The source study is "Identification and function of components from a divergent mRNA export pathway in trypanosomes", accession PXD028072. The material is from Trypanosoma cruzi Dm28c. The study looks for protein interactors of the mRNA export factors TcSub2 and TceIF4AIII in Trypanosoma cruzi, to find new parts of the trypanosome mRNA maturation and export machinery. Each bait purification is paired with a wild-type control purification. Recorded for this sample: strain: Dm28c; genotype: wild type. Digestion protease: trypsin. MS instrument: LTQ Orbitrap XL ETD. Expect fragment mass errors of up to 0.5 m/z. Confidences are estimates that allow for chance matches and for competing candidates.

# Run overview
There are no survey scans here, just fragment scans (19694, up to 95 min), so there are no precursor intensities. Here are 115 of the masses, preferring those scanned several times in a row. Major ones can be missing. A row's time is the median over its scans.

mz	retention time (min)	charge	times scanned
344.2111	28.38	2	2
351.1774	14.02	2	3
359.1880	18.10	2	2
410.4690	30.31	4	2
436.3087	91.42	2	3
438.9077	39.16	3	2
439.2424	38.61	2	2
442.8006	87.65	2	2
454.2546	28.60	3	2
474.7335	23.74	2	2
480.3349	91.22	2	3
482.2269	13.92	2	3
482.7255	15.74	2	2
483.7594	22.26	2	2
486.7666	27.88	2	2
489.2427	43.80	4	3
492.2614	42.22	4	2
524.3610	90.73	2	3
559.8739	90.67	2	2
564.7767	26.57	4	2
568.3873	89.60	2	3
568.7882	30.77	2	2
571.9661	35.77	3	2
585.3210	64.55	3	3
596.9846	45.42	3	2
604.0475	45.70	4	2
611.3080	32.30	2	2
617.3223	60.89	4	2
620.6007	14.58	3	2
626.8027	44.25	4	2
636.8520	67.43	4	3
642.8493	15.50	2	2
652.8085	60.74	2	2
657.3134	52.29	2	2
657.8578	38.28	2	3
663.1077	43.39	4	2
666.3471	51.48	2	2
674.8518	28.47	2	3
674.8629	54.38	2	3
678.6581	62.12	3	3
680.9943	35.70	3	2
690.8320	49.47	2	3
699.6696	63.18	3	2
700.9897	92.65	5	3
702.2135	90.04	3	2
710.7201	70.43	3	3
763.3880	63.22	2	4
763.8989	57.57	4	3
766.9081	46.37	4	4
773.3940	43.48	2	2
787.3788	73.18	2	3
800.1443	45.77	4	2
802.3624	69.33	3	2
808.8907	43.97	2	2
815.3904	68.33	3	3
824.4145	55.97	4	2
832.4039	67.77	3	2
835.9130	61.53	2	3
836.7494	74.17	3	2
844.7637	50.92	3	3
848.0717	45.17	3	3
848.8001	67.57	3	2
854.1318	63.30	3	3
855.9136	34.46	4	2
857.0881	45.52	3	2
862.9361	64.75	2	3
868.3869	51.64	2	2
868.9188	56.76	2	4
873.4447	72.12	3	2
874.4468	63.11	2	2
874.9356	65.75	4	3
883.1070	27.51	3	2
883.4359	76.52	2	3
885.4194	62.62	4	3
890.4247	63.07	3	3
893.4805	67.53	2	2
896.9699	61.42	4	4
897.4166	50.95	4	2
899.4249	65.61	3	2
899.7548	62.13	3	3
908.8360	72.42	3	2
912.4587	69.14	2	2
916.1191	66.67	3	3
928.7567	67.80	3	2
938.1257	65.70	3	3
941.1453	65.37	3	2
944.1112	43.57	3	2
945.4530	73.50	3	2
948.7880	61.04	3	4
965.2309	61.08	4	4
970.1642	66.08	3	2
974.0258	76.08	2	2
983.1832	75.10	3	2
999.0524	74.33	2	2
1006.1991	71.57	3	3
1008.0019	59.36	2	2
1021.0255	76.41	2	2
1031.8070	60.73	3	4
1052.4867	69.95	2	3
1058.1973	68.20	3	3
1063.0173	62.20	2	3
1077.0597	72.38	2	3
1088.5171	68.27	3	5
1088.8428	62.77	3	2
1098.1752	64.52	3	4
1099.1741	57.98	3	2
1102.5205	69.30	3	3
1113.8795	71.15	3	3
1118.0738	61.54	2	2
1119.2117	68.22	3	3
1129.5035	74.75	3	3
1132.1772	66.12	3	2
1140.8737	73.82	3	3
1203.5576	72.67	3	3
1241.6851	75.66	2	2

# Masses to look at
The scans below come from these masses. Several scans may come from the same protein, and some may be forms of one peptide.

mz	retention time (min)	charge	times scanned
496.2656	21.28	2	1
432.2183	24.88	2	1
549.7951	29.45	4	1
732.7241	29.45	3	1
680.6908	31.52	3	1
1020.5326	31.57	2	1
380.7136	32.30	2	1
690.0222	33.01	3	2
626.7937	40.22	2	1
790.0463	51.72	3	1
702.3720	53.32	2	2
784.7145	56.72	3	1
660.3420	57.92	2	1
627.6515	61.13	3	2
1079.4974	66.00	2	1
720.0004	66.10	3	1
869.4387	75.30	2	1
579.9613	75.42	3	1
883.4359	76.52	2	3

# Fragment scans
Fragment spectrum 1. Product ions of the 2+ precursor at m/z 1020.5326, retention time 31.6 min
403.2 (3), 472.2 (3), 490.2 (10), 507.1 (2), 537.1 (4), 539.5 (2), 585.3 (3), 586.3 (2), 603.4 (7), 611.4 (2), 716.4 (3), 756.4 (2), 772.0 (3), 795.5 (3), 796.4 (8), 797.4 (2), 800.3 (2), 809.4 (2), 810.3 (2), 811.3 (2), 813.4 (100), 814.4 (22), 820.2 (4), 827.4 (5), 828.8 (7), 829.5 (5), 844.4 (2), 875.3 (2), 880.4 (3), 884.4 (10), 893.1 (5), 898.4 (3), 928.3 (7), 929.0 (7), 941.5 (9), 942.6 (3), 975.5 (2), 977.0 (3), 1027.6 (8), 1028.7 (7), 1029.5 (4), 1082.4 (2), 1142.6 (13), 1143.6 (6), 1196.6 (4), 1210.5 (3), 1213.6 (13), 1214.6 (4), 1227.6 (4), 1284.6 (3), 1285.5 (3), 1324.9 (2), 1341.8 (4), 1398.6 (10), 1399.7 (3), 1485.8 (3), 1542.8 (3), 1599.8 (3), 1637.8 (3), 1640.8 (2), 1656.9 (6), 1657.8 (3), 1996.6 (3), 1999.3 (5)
Rank 1: LAAQGGGSGGAANSKPLLSGGNR (0.99)
From: Putative ras-related protein RAB1A (C4B63_45g134, A0A2V2V7W0)
Explained peaks: 403.2 is y4, 472.2 is y5-H2O, 490.2 is y5, 585.3 is y6-H2O, 603.4 is y6, 716.4 is y7, 756.4 is b10, 772.0 is y17++, 795.5 is y8-H2O, 796.4 is y8-NH3, 797.4 is y8-NH3 13C, 809.4 is b11-H2O, 813.4 is y8, 814.4 is y8 13C, 827.4 is b11, 880.4 is b12-H2O, 884.4 is y20-H2O++ or y20-NH3++, 893.1 is y20++, 898.4 is b12, 941.5 is y9, 942.6 is y9 13C, 1082.4 is b14-NH3, 1142.6 is y11, 1143.6 is y11 13C, 1196.6 is y12-NH3, 1210.5 is b15-NH3, 1213.6 is y12, 1214.6 is y12 13C, 1227.6 is b15, 1284.6 is y13, 1341.8 is y14, 1398.6 is y15, 1399.7 is y15 13C, 1485.8 is y16, 1542.8 is y17, 1599.8 is y18, 1637.8 is b19, 1656.9 is y19, 1657.8 is y19 13C

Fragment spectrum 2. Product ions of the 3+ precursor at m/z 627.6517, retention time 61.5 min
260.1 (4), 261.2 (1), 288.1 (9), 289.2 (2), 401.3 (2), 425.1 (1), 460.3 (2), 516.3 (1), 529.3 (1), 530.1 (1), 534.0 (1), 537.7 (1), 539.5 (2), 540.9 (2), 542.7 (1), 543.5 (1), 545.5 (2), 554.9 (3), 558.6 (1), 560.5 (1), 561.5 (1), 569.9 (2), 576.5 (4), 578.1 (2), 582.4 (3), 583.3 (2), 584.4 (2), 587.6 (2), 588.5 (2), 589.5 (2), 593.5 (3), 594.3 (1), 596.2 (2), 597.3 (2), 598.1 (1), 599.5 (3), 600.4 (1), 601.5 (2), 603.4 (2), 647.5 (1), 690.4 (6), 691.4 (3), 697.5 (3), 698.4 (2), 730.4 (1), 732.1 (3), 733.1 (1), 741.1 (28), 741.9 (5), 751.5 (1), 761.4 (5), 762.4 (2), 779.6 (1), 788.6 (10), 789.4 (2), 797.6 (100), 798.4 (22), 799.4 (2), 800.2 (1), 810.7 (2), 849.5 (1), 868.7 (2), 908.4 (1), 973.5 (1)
Rank 1: TWLSEIDKFASENVNK (0.99)
From: Putative ras-related protein RAB1A (C4B63_45g134, A0A2V2V7W0)
Explained peaks: 260.1 is a2, 288.1 is b2, 576.5 is y10++, 690.4 is y6, 691.4 is y6 13C, 697.5 is y12++, 741.1 is y13++, 788.6 is y14-H2O++, 797.6 is y14++

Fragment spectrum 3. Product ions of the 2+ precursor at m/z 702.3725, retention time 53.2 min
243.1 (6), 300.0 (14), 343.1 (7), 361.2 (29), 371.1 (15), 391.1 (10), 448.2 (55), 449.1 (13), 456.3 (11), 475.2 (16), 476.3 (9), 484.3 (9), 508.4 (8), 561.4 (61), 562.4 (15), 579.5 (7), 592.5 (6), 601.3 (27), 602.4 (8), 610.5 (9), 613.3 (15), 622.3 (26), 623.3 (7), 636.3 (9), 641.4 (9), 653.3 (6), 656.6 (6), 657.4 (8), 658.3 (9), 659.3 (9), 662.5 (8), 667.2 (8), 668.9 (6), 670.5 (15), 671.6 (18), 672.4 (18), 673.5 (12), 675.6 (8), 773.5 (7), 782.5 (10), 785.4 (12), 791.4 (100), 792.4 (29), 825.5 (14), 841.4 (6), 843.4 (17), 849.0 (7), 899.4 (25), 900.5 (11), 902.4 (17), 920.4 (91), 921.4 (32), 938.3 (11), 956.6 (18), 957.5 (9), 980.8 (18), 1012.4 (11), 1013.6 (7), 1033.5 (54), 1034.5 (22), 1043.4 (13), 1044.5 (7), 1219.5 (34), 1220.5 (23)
Rank 1: AIGELETELSSVR (0.99)
From: Succinate dehydrogenase subunit 7 (C3747_41g240, A0A2V2WYI4)
Explained peaks: 361.2 is y3, 371.1 is b4, 448.2 is y4, 449.1 is y4 13C, 456.3 is a5, 484.3 is b5, 508.4 is y9-H2O++, 561.4 is y5, 562.4 is y5 13C, 610.5 is y11++, 613.3 is b6, 773.5 is y7-H2O, 791.4 is y7, 792.4 is y7 13C, 843.4 is b8, 902.4 is y8-H2O, 920.4 is y8, 921.4 is y8 13C, 956.6 is b9, 957.5 is b9 13C, 1033.5 is y9, 1034.5 is y9 13C, 1043.4 is b10, 1044.5 is b10 13C, 1219.5 is y11, 1220.5 is y11 13C

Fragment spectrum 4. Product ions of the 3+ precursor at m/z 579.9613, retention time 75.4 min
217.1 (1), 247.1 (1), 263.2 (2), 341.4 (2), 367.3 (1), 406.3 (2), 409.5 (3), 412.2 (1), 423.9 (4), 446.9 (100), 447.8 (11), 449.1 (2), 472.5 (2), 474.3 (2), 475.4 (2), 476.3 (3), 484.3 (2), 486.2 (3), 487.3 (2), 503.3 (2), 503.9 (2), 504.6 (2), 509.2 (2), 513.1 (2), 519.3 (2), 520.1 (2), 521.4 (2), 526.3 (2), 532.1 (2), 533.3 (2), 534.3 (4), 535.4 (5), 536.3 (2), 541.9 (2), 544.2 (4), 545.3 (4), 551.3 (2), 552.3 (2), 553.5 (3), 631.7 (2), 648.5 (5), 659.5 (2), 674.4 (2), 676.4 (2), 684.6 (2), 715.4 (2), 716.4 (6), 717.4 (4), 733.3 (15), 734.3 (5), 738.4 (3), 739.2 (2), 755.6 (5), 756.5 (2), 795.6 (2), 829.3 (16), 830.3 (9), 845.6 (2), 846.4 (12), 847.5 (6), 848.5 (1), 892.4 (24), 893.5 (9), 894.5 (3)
Rank 1: DFADNLGIPFLETSAK (0.99)
From: Putative ras-related protein RAB1A (C4B63_45g134, A0A2V2V7W0)
Explained peaks: 406.3 is y4, 423.9 is b8++, 446.9 is y8++, 449.1 is b4, 472.5 is b9++, 535.4 is y5, 536.3 is y5 13C, 648.5 is y6, 733.3 is b7, 734.3 is b7 13C, 738.4 is y14++, 795.6 is y7, 829.3 is b8-NH3, 830.3 is b8-NH3 13C, 846.4 is b8, 847.5 is b8 13C, 892.4 is y8, 893.5 is y8 13C

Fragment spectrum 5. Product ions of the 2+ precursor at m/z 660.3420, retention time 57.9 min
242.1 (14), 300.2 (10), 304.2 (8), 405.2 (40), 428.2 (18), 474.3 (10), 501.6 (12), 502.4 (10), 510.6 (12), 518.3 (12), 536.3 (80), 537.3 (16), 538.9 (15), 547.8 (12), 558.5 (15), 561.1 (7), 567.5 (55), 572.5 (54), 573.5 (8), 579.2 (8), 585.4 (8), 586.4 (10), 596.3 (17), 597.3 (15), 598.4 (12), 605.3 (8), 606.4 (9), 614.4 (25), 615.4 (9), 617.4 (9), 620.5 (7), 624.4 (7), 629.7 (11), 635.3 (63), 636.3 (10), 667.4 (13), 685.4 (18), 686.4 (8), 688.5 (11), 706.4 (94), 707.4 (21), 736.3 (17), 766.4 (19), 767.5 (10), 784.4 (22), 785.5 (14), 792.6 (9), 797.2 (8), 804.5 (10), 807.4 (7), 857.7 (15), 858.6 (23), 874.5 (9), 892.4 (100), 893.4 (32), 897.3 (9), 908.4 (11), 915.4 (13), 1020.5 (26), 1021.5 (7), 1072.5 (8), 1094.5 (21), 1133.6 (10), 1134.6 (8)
Rank 1: SVLQWAVMTER (0.99)
From: Succinate dehydrogenase subunit 7 (C3747_41g240, A0A2V2WYI4)
Explained peaks: 300.2 is b3, 304.2 is y2, 405.2 is y3, 428.2 is b4, 518.3 is y4-H2O, 536.3 is y4, 537.3 is y4 13C, 567.5 is y9++, 586.4 is a5, 596.3 is b5-H2O, 614.4 is b5, 615.4 is b5 13C, 635.3 is y5, 636.3 is y5 13C, 667.4 is b6-H2O, 685.4 is b6, 686.4 is b6 13C, 706.4 is y6, 707.4 is y6 13C, 766.4 is b7-H2O, 784.4 is b7, 785.5 is b7 13C, 874.5 is y7-H2O, 892.4 is y7, 893.4 is y7 13C, 915.4 is b8, 1020.5 is y8, 1021.5 is y8 13C, 1133.6 is y9, 1134.6 is y9 13C

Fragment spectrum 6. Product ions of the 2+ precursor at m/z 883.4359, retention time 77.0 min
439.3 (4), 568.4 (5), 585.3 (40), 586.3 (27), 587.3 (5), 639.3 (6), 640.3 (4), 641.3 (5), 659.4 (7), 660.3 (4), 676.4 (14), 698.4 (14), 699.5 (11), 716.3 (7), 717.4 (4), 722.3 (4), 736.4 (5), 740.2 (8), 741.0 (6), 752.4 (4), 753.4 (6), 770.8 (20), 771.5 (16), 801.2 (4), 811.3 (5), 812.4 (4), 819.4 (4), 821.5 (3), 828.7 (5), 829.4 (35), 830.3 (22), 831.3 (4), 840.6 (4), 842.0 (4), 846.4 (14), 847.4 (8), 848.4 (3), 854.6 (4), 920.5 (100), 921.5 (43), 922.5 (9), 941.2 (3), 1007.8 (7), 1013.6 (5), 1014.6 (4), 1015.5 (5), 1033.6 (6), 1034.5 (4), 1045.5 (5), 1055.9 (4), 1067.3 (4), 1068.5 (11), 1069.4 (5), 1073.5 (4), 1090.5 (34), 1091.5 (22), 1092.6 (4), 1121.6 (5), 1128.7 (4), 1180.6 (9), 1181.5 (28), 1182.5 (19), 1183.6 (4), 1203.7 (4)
Rank 1: DFADNLGIPFLETS[+27.9949]AK (0.25) / DFADNLGIPFLET[+27.9949]SAK (0.10) / DFADNLGIPFLETSAK[+27.9949] (0.05)
Too few site-determining ions to place the modification firmly.
From: Putative ras-related protein RAB1A (C4B63_45g134, A0A2V2V7W0), if the peptide is right
Explained peaks (best match): 676.4 is y6 or b6, 716.3 is b7-NH3, 717.4 is b7-NH3 13C, 752.4 is y14++, 829.4 is b8-NH3, 830.3 is b8-NH3 13C, 846.4 is b8, 847.4 is b8 13C, 920.5 is y8, 921.5 is y8 13C, 1015.5 is y9-H2O, 1033.6 is y9, 1034.5 is y9 13C, 1090.5 is y10, 1091.5 is y10 13C

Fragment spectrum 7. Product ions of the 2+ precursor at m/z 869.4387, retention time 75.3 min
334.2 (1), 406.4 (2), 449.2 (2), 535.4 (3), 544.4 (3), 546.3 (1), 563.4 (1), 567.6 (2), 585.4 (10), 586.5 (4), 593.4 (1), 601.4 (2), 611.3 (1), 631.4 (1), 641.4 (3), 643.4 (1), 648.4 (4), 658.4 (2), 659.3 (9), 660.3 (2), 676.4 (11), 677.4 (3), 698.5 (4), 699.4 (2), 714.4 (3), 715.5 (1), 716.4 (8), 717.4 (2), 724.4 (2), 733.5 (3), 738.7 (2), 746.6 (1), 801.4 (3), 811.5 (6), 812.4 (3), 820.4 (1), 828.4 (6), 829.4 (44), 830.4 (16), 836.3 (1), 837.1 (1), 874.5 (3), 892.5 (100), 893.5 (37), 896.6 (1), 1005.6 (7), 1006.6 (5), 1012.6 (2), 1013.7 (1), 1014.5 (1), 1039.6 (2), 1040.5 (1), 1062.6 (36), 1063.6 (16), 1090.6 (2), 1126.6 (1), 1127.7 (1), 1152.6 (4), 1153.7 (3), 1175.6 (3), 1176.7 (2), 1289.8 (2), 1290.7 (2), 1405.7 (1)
The same neutral mass as scan 4, in a different charge state and at about the same time. Recurring here: that scan's b7, y5 and y8.
Rank 1: DFADNLGIPFLETSAK (0.99)
From: Putative ras-related protein RAB1A (C4B63_45g134, A0A2V2V7W0)
Explained peaks: 535.4 is y5, 658.4 is b6-H2O, 659.3 is b6-NH3, 660.3 is b6-NH3 13C, 676.4 is b6, 677.4 is b6 13C, 716.4 is b7-NH3, 717.4 is b7-NH3 13C, 733.5 is b7, 828.4 is b8-H2O, 829.4 is b8-NH3, 830.4 is b8-NH3 13C, 874.5 is y8-H2O, 892.5 is y8, 893.5 is y8 13C, 1005.6 is y9, 1006.6 is y9 13C, 1062.6 is y10, 1063.6 is y10 13C, 1090.6 is b10

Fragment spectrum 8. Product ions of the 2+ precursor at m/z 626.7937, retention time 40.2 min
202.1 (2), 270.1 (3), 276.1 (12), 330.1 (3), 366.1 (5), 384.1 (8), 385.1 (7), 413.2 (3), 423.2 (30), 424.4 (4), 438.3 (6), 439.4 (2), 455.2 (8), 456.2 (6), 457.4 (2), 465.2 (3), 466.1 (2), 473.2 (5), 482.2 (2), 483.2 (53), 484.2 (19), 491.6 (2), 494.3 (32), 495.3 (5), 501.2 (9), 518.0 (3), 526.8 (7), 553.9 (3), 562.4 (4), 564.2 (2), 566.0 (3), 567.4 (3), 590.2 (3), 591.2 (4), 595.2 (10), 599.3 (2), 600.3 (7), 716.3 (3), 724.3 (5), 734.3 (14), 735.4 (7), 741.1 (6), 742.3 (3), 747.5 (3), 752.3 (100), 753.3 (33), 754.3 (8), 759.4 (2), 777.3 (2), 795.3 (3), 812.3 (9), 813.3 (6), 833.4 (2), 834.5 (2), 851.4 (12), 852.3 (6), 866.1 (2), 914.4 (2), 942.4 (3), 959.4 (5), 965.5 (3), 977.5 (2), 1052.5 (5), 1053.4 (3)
Rank 1: EASNVEEAFTR (0.99)
From: Putative ras-related protein RAB1A (C4B63_45g134, A0A2V2V7W0)
Explained peaks: 270.1 is b3-H2O, 276.1 is y2, 384.1 is b4-H2O, 423.2 is y3, 424.4 is y3 13C, 473.2 is a5, 483.2 is y8++ or b5-H2O, 494.3 is y4, 495.3 is y4 13C, 501.2 is b5, 734.3 is y6-H2O, 752.3 is y6, 753.3 is y6 13C, 759.4 is b7, 812.3 is b8-H2O, 833.4 is y7-H2O, 851.4 is y7, 852.3 is y7 13C, 959.4 is b9-H2O, 965.5 is y8, 977.5 is b9, 1052.5 is y9, 1053.4 is y9 13C

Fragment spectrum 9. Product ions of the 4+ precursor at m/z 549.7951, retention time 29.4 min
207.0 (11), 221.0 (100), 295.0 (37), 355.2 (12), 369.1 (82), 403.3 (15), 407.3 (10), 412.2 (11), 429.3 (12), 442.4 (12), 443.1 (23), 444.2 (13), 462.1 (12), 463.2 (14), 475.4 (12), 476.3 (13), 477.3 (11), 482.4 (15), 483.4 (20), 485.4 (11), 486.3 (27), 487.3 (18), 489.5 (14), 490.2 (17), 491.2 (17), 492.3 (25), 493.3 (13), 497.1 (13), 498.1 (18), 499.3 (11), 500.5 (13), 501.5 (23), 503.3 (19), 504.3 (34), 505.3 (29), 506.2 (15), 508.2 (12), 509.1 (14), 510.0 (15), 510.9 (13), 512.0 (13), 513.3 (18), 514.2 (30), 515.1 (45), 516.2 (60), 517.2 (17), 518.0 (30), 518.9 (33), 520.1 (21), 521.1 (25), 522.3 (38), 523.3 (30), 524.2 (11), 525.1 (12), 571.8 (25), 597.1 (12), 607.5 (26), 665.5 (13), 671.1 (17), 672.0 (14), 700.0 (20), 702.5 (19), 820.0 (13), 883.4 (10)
Rank 1: RLAAQGGGSGGAANSKPLLSGGNR (0.90)
From: Putative ras-related protein RAB1A (C4B63_45g134, A0A2V2V7W0)
Explained peaks: 403.3 is y4, 412.2 is b4, 490.2 is y5, 492.3 is b12++, 515.1 is y17+++ or y10++, 518.9 is b13-H2O++, 522.3 is b5-H2O, 607.5 is y12++, 700.0 is y15++

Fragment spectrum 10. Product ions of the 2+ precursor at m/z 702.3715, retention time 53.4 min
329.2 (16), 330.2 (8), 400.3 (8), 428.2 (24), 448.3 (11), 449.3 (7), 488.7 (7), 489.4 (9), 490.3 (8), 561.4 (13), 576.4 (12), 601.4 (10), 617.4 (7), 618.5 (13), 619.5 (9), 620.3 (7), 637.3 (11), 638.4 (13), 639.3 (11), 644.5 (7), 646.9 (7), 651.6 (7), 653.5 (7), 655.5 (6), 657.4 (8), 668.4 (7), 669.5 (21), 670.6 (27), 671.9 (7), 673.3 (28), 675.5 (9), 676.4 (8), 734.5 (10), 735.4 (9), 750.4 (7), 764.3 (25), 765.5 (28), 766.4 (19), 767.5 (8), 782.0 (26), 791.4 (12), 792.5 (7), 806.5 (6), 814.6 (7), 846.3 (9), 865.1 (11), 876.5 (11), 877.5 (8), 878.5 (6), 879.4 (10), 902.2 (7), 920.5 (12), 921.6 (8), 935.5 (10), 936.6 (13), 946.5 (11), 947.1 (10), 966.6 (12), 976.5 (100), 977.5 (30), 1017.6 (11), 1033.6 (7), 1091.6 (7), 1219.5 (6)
Same precursor as scan 3 and at about the same time. Recurring here: that scan's y4, y5, y7, y8, y9 and y11.
Rank 1: AIGELETELSSVR (0.90)
From: Succinate dehydrogenase subunit 7 (C3747_41g240, A0A2V2WYI4)
Explained peaks: 448.3 is y4, 561.4 is y5, 673.3 is y6-NH3, 791.4 is y7, 792.5 is y7 13C, 920.5 is y8, 921.6 is y8 13C, 1033.6 is y9, 1219.5 is y11

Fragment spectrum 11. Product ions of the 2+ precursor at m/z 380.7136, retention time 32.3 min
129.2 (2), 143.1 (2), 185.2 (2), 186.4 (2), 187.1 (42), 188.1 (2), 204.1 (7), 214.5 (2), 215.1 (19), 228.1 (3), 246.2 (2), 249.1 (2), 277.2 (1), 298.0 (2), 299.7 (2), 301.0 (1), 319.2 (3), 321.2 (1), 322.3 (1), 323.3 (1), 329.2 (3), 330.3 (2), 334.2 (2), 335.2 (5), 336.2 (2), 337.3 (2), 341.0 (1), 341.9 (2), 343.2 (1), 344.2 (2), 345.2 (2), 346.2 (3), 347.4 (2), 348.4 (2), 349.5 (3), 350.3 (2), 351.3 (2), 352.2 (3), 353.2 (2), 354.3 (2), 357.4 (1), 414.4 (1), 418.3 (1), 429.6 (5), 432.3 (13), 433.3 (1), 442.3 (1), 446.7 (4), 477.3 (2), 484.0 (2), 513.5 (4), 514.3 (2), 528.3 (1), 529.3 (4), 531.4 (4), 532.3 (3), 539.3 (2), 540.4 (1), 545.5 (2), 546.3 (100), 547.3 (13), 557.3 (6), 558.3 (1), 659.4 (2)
Rank 1: TLNLDGK (0.99)
From: Putative ras-related protein RAB1A (C4B63_45g134, A0A2V2V7W0)
Explained peaks: 187.1 is a2, 204.1 is y2, 215.1 is b2, 319.2 is y3, 329.2 is b3, 432.3 is y4, 433.3 is y4 13C, 539.3 is b5-H2O, 546.3 is y5, 547.3 is y5 13C, 557.3 is b5, 558.3 is b5 13C, 659.4 is y6

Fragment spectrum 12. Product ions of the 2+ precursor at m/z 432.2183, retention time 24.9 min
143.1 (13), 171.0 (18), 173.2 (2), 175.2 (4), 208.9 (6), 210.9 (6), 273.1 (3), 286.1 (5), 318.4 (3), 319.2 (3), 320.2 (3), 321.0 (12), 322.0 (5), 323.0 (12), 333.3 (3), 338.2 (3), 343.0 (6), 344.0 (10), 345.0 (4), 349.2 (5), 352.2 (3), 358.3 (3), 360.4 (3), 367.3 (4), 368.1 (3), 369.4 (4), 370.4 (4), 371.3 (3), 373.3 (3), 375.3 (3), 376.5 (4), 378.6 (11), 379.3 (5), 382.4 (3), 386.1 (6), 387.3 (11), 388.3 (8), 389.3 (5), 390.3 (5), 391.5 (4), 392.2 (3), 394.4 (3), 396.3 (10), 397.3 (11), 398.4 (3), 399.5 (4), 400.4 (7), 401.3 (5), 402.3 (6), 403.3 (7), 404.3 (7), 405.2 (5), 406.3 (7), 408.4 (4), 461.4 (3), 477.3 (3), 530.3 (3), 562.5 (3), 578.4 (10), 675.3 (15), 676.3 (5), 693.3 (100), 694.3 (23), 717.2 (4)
Rank 1: AVDTQMAK (0.99)
From: Putative ras-related protein RAB1A (C4B63_45g134, A0A2V2V7W0)
Explained peaks: 143.1 is a2, 171.0 is b2, 286.1 is b3, 349.2 is y3, 387.3 is b4, 578.4 is y5, 675.3 is y6-H2O, 693.3 is y6, 694.3 is y6 13C, 717.2 is b7

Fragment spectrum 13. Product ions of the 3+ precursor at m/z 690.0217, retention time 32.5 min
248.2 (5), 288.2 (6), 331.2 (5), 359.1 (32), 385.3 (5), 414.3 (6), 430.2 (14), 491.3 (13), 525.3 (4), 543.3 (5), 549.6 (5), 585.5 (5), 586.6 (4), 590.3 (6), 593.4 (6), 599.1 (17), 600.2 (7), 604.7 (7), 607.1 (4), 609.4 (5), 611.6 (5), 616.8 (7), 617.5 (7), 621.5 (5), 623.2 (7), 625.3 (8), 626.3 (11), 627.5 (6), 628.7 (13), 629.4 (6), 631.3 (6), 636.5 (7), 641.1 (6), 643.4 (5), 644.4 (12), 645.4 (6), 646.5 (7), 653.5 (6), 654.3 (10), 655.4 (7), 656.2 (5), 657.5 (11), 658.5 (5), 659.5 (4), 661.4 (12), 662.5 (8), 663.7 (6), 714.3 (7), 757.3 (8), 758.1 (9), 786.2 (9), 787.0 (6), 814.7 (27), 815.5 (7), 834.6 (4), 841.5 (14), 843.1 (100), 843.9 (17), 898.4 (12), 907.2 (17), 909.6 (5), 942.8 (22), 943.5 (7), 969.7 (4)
Compared with scan 1, the neutral mass is about 27.99 Da heavier. The peaks in common include scan 1's b12. Shifted by that mass, divided by the ion's charge: scan 1's y6 to 631.3, y8 to 841.5, y17++ to 786.2, y20++ to 907.2.
Rank 1: LAAQGGGSGGAANSKPLLS[+27.9949]GGNR (0.90)
From: Putative ras-related protein RAB1A (C4B63_45g134, A0A2V2V7W0)
Explained peaks: 621.5 is y12++, 625.3 is b8-NH3, 628.7 is y21+++, 631.3 is y6, 757.3 is y16++, 786.2 is y17++, 814.7 is y18++, 841.5 is y8, 843.1 is y19++, 898.4 is b12, 907.2 is y20++, 942.8 is y21++

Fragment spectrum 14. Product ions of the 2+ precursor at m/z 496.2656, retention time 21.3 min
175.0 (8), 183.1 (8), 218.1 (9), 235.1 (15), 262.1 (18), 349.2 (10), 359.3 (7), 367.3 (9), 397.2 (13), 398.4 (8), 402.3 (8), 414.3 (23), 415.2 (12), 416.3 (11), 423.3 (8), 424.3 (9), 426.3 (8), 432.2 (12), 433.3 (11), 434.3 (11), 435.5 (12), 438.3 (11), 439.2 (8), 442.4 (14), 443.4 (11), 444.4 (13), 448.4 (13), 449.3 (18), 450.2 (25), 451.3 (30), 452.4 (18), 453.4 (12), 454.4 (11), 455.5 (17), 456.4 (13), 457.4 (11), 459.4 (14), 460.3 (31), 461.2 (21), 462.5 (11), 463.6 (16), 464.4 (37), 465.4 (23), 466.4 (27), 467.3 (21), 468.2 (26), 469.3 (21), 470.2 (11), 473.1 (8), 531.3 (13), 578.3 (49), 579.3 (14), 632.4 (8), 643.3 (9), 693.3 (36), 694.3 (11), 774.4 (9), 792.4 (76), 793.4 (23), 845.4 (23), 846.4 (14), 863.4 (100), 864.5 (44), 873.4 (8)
Relative to scan 12, the neutral mass is about 128.09 Da heavier. The peaks in common include scan 12's y3, y5 and y6. Moved by the same mass: that scan's b3 to 414.3 (b4 here), b7 to 845.4 (b8 here).
Rank 1: KAVDTQMAK (0.99)
From: Putative ras-related protein RAB1A (C4B63_45g134, A0A2V2V7W0)
Explained peaks: 183.1 is b2-NH3, 218.1 is y2, 349.2 is y3, 397.2 is b4-NH3, 414.3 is b4, 432.2 is y8++, 578.3 is y5, 579.3 is y5 13C, 643.3 is b6, 693.3 is y6, 694.3 is y6 13C, 774.4 is b7, 792.4 is y7, 793.4 is y7 13C, 845.4 is b8, 863.4 is y8, 864.5 is y8 13C

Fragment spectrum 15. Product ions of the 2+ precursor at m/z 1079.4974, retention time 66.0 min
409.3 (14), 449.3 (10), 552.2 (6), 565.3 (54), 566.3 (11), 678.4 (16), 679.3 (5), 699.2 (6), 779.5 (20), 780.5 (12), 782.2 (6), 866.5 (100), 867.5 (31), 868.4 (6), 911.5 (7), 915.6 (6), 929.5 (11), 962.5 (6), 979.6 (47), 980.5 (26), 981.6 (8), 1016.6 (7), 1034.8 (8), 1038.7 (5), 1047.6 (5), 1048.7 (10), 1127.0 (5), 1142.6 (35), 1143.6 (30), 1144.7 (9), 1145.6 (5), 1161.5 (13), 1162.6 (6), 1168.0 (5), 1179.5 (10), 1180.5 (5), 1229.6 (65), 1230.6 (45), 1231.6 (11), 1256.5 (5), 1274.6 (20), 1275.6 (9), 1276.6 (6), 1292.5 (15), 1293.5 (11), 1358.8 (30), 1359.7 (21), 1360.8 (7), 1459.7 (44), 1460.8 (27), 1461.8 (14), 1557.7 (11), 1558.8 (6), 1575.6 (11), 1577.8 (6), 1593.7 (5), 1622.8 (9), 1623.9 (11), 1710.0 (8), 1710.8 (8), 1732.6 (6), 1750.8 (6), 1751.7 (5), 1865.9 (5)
Rank 1: FADDSYTESYISTIGVDFK (0.99)
From: Putative ras-related protein RAB1A (C4B63_45g134, A0A2V2V7W0)
Explained peaks: 409.3 is y3, 449.3 is b4, 565.3 is y5, 566.3 is y5 13C, 678.4 is y6, 679.3 is y6 13C, 699.2 is b6, 779.5 is y7, 780.5 is y7 13C, 782.2 is b7-H2O, 866.5 is y8, 867.5 is y8 13C, 911.5 is b8-H2O, 929.5 is b8, 962.5 is y9-NH3, 979.6 is y9, 980.5 is y9 13C, 1142.6 is y10, 1143.6 is y10 13C, 1161.5 is b10-H2O, 1162.6 is b10-H2O 13C, 1179.5 is b10, 1180.5 is b10 13C, 1229.6 is y11, 1230.6 is y11 13C, 1274.6 is b11-H2O, 1275.6 is b11-H2O 13C, 1292.5 is b11, 1293.5 is b11 13C, 1358.8 is y12, 1359.7 is y12 13C, 1459.7 is y13, 1460.8 is y13 13C, 1575.6 is b14-H2O, 1593.7 is b14, 1622.8 is y14, 1623.9 is y14 13C, 1710.0 is y15, 1710.8 is y15 13C

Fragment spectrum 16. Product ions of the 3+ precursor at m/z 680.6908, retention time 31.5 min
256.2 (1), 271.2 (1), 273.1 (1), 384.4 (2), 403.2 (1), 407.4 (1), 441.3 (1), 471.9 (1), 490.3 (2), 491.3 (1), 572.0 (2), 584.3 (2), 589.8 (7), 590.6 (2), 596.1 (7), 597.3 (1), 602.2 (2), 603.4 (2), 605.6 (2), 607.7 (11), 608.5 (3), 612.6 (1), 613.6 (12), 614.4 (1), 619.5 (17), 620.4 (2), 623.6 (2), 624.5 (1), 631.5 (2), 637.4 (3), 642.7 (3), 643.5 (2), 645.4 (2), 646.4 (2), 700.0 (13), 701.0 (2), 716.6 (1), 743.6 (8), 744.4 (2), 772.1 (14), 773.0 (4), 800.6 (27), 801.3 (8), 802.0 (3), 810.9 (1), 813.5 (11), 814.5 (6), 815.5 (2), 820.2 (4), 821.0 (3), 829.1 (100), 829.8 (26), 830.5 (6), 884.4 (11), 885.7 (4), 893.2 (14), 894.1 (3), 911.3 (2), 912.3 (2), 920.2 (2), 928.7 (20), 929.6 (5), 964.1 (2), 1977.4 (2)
Same neutral mass as scan 1, in a different charge state and at about the same time. The peaks in common include scan 1's y5, y8, y17++ and y20++.
Rank 1: LAAQGGGSGGAANSKPLLSGGNR (0.99)
From: Putative ras-related protein RAB1A (C4B63_45g134, A0A2V2V7W0)
Explained peaks: 490.3 is y5, 607.7 is y12++, 619.5 is y21+++, 642.7 is y13++, 700.0 is y15++, 743.6 is y16++, 772.1 is y17++, 800.6 is y18++, 813.5 is y8, 814.5 is y8 13C, 829.1 is y19++, 893.2 is y20++, 928.7 is y21++, 964.1 is y22++

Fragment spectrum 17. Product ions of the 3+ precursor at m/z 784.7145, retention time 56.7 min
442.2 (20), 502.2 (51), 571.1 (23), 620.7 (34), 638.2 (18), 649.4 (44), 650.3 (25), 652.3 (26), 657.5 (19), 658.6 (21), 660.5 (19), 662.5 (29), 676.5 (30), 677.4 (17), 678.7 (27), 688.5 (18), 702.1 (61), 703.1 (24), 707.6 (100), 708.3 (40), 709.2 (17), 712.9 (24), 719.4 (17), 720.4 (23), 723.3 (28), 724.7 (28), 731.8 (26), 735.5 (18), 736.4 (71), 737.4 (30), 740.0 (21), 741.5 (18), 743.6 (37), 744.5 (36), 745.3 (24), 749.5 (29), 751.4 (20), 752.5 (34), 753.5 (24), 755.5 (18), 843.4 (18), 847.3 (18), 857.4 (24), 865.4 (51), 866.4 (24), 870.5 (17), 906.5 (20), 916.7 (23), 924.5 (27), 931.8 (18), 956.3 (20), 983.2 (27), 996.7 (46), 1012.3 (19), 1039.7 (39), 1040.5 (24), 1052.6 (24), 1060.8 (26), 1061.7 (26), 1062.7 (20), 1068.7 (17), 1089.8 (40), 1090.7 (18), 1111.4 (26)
Rank 1: GAHGIIIVYDTTDMESFNNVR (0.99)
From: Putative ras-related protein RAB1A (C4B63_45g134, A0A2V2V7W0)
Explained peaks: 502.2 is y4, 571.1 is b11++, 649.4 is y5, 650.3 is y5 13C, 657.5 is y11++, 662.5 is b7, 719.4 is y6-NH3, 735.5 is b14-H2O++, 736.4 is y6, 737.4 is y6 13C, 865.4 is y7, 866.4 is y7 13C, 924.5 is b9, 983.2 is b18++, 996.7 is y8, 1039.7 is b10, 1040.5 is b10 13C, 1089.8 is b20++

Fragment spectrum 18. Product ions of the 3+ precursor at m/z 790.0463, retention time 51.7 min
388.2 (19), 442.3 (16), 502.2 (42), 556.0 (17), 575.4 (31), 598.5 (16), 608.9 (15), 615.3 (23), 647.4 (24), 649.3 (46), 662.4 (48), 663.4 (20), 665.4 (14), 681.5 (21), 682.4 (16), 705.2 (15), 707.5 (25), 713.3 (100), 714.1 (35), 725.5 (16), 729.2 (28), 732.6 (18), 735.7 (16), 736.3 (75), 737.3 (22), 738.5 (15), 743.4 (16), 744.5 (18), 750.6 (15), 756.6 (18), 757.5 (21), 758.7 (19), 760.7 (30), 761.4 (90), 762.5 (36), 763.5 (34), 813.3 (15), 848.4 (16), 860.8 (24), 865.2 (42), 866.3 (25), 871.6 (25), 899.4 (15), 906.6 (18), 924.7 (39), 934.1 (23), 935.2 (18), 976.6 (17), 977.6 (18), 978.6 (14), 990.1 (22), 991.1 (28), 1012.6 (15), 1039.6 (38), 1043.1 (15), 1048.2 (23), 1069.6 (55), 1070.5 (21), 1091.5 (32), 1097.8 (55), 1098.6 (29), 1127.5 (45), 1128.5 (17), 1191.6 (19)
Against scan 17, this peptide measures about 16.00 Da heavier. Shared peaks include that scan's b7, b10, y4, y5, y6 and y7. Shifted by that mass, divided by the ion's charge: that scan's b18++ to 991.1, b20++ to 1097.8, y8 to 1012.6, y11++ to 665.4.
Rank 1: GAHGIIIVYDTTDM[+15.9949]ESFNNVR (0.99)
From: Putative ras-related protein RAB1A (C4B63_45g134, A0A2V2V7W0)
Explained peaks: 388.2 is y3, 502.2 is y4, 649.3 is y5, 662.4 is b7, 663.4 is b7 13C, 665.4 is y11++, 736.3 is y6, 737.3 is y6 13C, 743.4 is b14-H2O++ or b8-H2O, 761.4 is b8, 762.5 is b8 13C, 865.2 is y7, 866.3 is y7 13C, 934.1 is b17++, 991.1 is b18++, 1012.6 is y8, 1039.6 is b10, 1048.2 is b19++, 1097.8 is b20++, 1127.5 is y9, 1128.5 is y9 13C

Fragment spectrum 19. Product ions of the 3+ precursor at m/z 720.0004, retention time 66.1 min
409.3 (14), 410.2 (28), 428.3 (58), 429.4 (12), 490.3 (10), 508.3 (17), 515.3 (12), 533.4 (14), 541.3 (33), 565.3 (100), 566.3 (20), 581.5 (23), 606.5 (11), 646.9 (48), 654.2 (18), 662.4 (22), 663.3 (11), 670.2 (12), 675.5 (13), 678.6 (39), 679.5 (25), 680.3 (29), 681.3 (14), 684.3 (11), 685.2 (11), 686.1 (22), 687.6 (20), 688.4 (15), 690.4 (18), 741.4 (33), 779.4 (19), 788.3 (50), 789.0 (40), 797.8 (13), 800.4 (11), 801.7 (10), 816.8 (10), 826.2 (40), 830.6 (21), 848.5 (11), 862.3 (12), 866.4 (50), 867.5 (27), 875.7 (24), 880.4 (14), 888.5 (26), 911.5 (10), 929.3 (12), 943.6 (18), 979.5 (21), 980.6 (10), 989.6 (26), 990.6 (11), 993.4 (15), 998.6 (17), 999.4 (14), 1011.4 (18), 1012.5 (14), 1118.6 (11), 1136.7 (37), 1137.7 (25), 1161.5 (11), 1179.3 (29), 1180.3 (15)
Same neutral mass as scan 15, in a different charge state and at about the same time. Shared peaks include scan 15's b8, y3, y5, y7, y8 and y9.
Rank 1: FADDSYTESYISTIGVDFK (0.99)
From: Putative ras-related protein RAB1A (C4B63_45g134, A0A2V2V7W0)
Explained peaks: 409.3 is y3, 490.3 is y9++ or y4-H2O, 508.3 is y4, 565.3 is y5, 566.3 is y5 13C, 646.9 is b11++, 680.3 is y12++, 690.4 is b12++, 779.4 is y7, 788.3 is b14-H2O++, 826.2 is b15++, 866.4 is y8, 867.5 is y8 13C, 875.7 is b16++, 929.3 is b8, 979.5 is y9, 980.6 is y9 13C

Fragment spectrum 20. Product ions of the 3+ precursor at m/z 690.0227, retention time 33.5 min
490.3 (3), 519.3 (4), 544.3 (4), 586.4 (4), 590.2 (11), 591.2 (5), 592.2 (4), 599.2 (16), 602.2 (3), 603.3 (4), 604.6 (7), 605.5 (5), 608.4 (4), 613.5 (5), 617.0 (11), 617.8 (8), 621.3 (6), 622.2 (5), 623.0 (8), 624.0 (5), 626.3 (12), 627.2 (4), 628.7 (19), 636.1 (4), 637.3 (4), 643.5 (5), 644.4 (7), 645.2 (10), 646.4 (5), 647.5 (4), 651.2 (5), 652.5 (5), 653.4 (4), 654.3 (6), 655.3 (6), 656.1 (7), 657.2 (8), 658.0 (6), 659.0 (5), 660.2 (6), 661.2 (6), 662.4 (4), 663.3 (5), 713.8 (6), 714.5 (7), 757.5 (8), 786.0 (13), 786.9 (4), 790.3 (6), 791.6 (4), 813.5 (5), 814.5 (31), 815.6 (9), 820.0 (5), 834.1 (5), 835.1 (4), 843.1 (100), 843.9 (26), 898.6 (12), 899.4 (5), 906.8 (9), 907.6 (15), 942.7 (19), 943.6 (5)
The same precursor as scan 13. A modification may sit on another residue here, which would move the fragments between the two sites. The peaks in common include scan 13's y17++, y18++, y19++, y20++ and y21++.
Rank 1: LAAQGGGSGGAANS[+27.9949]KPLLSGGNR (0.80)
From: Putative ras-related protein RAB1A (C4B63_45g134, A0A2V2V7W0), if the peptide is right
Explained peaks: 490.3 is y5, 603.3 is y6, 628.7 is b15++ or y21+++, 786.0 is y17++, 813.5 is y8, 814.5 is y18++, 843.1 is y19++, 906.8 is y20++, 942.7 is y21++

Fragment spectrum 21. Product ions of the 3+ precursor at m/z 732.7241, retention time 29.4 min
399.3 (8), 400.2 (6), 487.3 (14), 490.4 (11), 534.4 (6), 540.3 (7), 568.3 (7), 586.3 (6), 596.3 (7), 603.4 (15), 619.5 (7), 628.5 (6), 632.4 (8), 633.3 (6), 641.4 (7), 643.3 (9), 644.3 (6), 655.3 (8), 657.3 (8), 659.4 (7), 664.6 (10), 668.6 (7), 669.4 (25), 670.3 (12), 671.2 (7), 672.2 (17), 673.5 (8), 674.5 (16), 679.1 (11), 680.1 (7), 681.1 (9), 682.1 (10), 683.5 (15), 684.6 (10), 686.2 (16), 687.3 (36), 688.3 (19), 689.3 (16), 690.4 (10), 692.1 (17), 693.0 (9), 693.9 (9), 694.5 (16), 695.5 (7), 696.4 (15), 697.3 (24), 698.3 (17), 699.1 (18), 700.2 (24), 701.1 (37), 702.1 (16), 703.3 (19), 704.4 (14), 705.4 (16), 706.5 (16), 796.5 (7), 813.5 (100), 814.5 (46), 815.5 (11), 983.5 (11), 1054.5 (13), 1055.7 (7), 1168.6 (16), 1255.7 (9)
Compared with scan 1, the neutral mass is about 156.10 Da heavier. Shared peaks include scan 1's y5, y6 and y8. Moved by the same mass: scan 1's b11 to 983.5 (b12 here), b12 to 1054.5 (b13 here).
Rank 1: RLAAQGGGSGGAANSKPLLSGGNR (0.90)
From: Putative ras-related protein RAB1A (C4B63_45g134, A0A2V2V7W0)
Explained peaks: 490.4 is y5, 540.3 is b5, 586.3 is y6-NH3, 603.4 is y6, 628.5 is b15++, 643.3 is y13++ or y22+++, 683.5 is b16-H2O++ or a8, 700.2 is y15++, 796.5 is y8-NH3, 813.5 is y8, 814.5 is y8 13C, 983.5 is b12, 1054.5 is b13, 1055.7 is b13 13C, 1168.6 is b14, 1255.7 is b15

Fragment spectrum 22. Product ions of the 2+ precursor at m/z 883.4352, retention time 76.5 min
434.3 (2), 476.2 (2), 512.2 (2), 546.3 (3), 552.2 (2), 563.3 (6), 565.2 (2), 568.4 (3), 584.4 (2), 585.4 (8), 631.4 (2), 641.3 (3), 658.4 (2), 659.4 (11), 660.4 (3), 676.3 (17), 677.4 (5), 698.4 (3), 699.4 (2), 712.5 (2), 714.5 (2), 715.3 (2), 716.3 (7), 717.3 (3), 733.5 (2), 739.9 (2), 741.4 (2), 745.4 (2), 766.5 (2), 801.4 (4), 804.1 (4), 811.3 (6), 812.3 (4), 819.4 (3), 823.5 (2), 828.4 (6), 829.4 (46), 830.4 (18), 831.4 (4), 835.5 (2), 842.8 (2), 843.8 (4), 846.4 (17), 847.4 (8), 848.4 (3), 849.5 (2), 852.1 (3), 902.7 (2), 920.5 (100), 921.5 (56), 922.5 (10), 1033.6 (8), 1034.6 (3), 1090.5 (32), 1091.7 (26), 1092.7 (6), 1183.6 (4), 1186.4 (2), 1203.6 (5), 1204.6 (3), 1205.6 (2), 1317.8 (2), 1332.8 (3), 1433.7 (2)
Against scan 7, the neutral mass is about 27.99 Da heavier. Recurring here: that scan's b7. Moved by the same mass: that scan's y8 to 920.5, y9 to 1033.6.
Rank 1: DFADNLGIPFLETS[+27.9949]AK (0.75) / DFADNLGIPFLET[+27.9949]SAK (0.10)
Too few site-determining ions to place the modification firmly.
From: Putative ras-related protein RAB1A (C4B63_45g134, A0A2V2V7W0)
Explained peaks (best match): 434.3 is y4, 676.3 is b6 or y6, 715.3 is b7-H2O, 716.3 is b7-NH3, 717.3 is b7-NH3 13C, 733.5 is b7, 823.5 is y7, 828.4 is b8-H2O, 829.4 is b8-NH3, 830.4 is b8-NH3 13C, 846.4 is b8, 847.4 is b8 13C, 920.5 is y8, 921.5 is y8 13C, 1033.6 is y9, 1034.6 is y9 13C, 1090.5 is y10 or b10, 1317.8 is y12, 1332.8 is b12, 1433.7 is b13

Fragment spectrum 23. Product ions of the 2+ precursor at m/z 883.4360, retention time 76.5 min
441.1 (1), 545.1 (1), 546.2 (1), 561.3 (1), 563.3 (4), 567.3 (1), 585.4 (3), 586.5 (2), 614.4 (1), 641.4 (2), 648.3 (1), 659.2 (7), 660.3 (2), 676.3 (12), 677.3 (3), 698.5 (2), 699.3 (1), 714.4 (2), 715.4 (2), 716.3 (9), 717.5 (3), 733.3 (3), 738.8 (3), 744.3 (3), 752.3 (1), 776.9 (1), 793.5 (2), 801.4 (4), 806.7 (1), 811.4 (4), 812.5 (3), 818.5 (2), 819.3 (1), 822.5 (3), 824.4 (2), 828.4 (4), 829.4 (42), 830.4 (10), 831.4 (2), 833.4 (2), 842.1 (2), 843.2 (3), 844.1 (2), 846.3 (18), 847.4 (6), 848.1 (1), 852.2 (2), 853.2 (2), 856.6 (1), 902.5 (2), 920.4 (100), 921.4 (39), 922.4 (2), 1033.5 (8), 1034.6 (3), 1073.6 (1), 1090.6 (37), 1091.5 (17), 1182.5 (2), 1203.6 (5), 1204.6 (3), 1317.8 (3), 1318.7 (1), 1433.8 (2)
Compared with scan 7, the neutral mass is about 27.99 Da heavier. The peaks in common include scan 7's b7. Moved by the same mass: that scan's y8 to 920.4, y9 to 1033.5, y10 to 1090.6.
Rank 1: DFADNLGIPFLETS[+27.9949]AK (0.60) / DFADNLGIPFLET[+27.9949]SAK (0.10)
Too few site-determining ions to place the modification firmly.
From: Putative ras-related protein RAB1A (C4B63_45g134, A0A2V2V7W0), if the peptide is right
Explained peaks (best match): 676.3 is b6 or y6, 716.3 is b7-NH3, 733.3 is b7, 828.4 is b8-H2O, 829.4 is b8-NH3, 830.4 is b8-NH3 13C, 846.3 is b8, 847.4 is b8 13C, 902.5 is y8-H2O, 920.4 is y8, 921.4 is y8 13C, 1033.5 is y9, 1034.6 is y9 13C, 1090.6 is y10, 1091.5 is y10 13C

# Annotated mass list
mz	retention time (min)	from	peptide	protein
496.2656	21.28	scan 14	KAVDTQMAK	Putative ras-related protein RAB1A (A0A2V2V7W0)
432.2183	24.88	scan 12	AVDTQMAK	Putative ras-related protein RAB1A (A0A2V2V7W0)
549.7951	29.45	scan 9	RLAAQGGGSGGAANSKPLLSGGNR	Putative ras-related protein RAB1A (A0A2V2V7W0)
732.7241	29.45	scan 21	RLAAQGGGSGGAANSKPLLSGGNR	Putative ras-related protein RAB1A (A0A2V2V7W0)
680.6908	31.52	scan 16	LAAQGGGSGGAANSKPLLSGGNR	Putative ras-related protein RAB1A (A0A2V2V7W0)
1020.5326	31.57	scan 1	LAAQGGGSGGAANSKPLLSGGNR	Putative ras-related protein RAB1A (A0A2V2V7W0)
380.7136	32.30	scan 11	TLNLDGK	Putative ras-related protein RAB1A (A0A2V2V7W0)
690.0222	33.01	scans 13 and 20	LAAQGGGSGGAANSKPLLS[+27.9949]GGNR	Putative ras-related protein RAB1A (A0A2V2V7W0)
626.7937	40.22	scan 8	EASNVEEAFTR	Putative ras-related protein RAB1A (A0A2V2V7W0)
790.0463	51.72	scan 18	GAHGIIIVYDTTDM[+15.9949]ESFNNVR	Putative ras-related protein RAB1A (A0A2V2V7W0)
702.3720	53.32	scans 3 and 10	AIGELETELSSVR	Succinate dehydrogenase subunit 7 (A0A2V2WYI4)
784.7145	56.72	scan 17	GAHGIIIVYDTTDMESFNNVR	Putative ras-related protein RAB1A (A0A2V2V7W0)
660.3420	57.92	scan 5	SVLQWAVMTER	Succinate dehydrogenase subunit 7 (A0A2V2WYI4)
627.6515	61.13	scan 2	TWLSEIDKFASENVNK	Putative ras-related protein RAB1A (A0A2V2V7W0)
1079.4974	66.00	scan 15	FADDSYTESYISTIGVDFK	Putative ras-related protein RAB1A (A0A2V2V7W0)
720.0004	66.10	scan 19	FADDSYTESYISTIGVDFK	Putative ras-related protein RAB1A (A0A2V2V7W0)
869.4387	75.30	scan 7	DFADNLGIPFLETSAK	Putative ras-related protein RAB1A (A0A2V2V7W0)
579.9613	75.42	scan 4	DFADNLGIPFLETSAK	Putative ras-related protein RAB1A (A0A2V2V7W0)
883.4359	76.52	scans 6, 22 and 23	DFADNLGIPFLETS[+27.9949]AK (site uncertain)	Putative ras-related protein RAB1A (A0A2V2V7W0)

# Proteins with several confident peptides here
- Scans 1, 2, 4, 7, 8, 9, 11, 12, 13, 14, 15, 16, 17, 18, 19, 21 and 22: 10 peptides of Putative ras-related protein RAB1A (C4B63_45g134, A0A2V2V7W0). These scans cover residues 28-46, 49-55, 80-116, 129-164 and 172-195 of its 206 residues. Scans 6, 20 and 23 may belong here too.
- Scans 3, 5 and 10: 2 peptides of Succinate dehydrogenase subunit 7 (C3747_41g240, A0A2V2WYI4). These scans cover residues 152-162 and 210-222 of its 239 residues.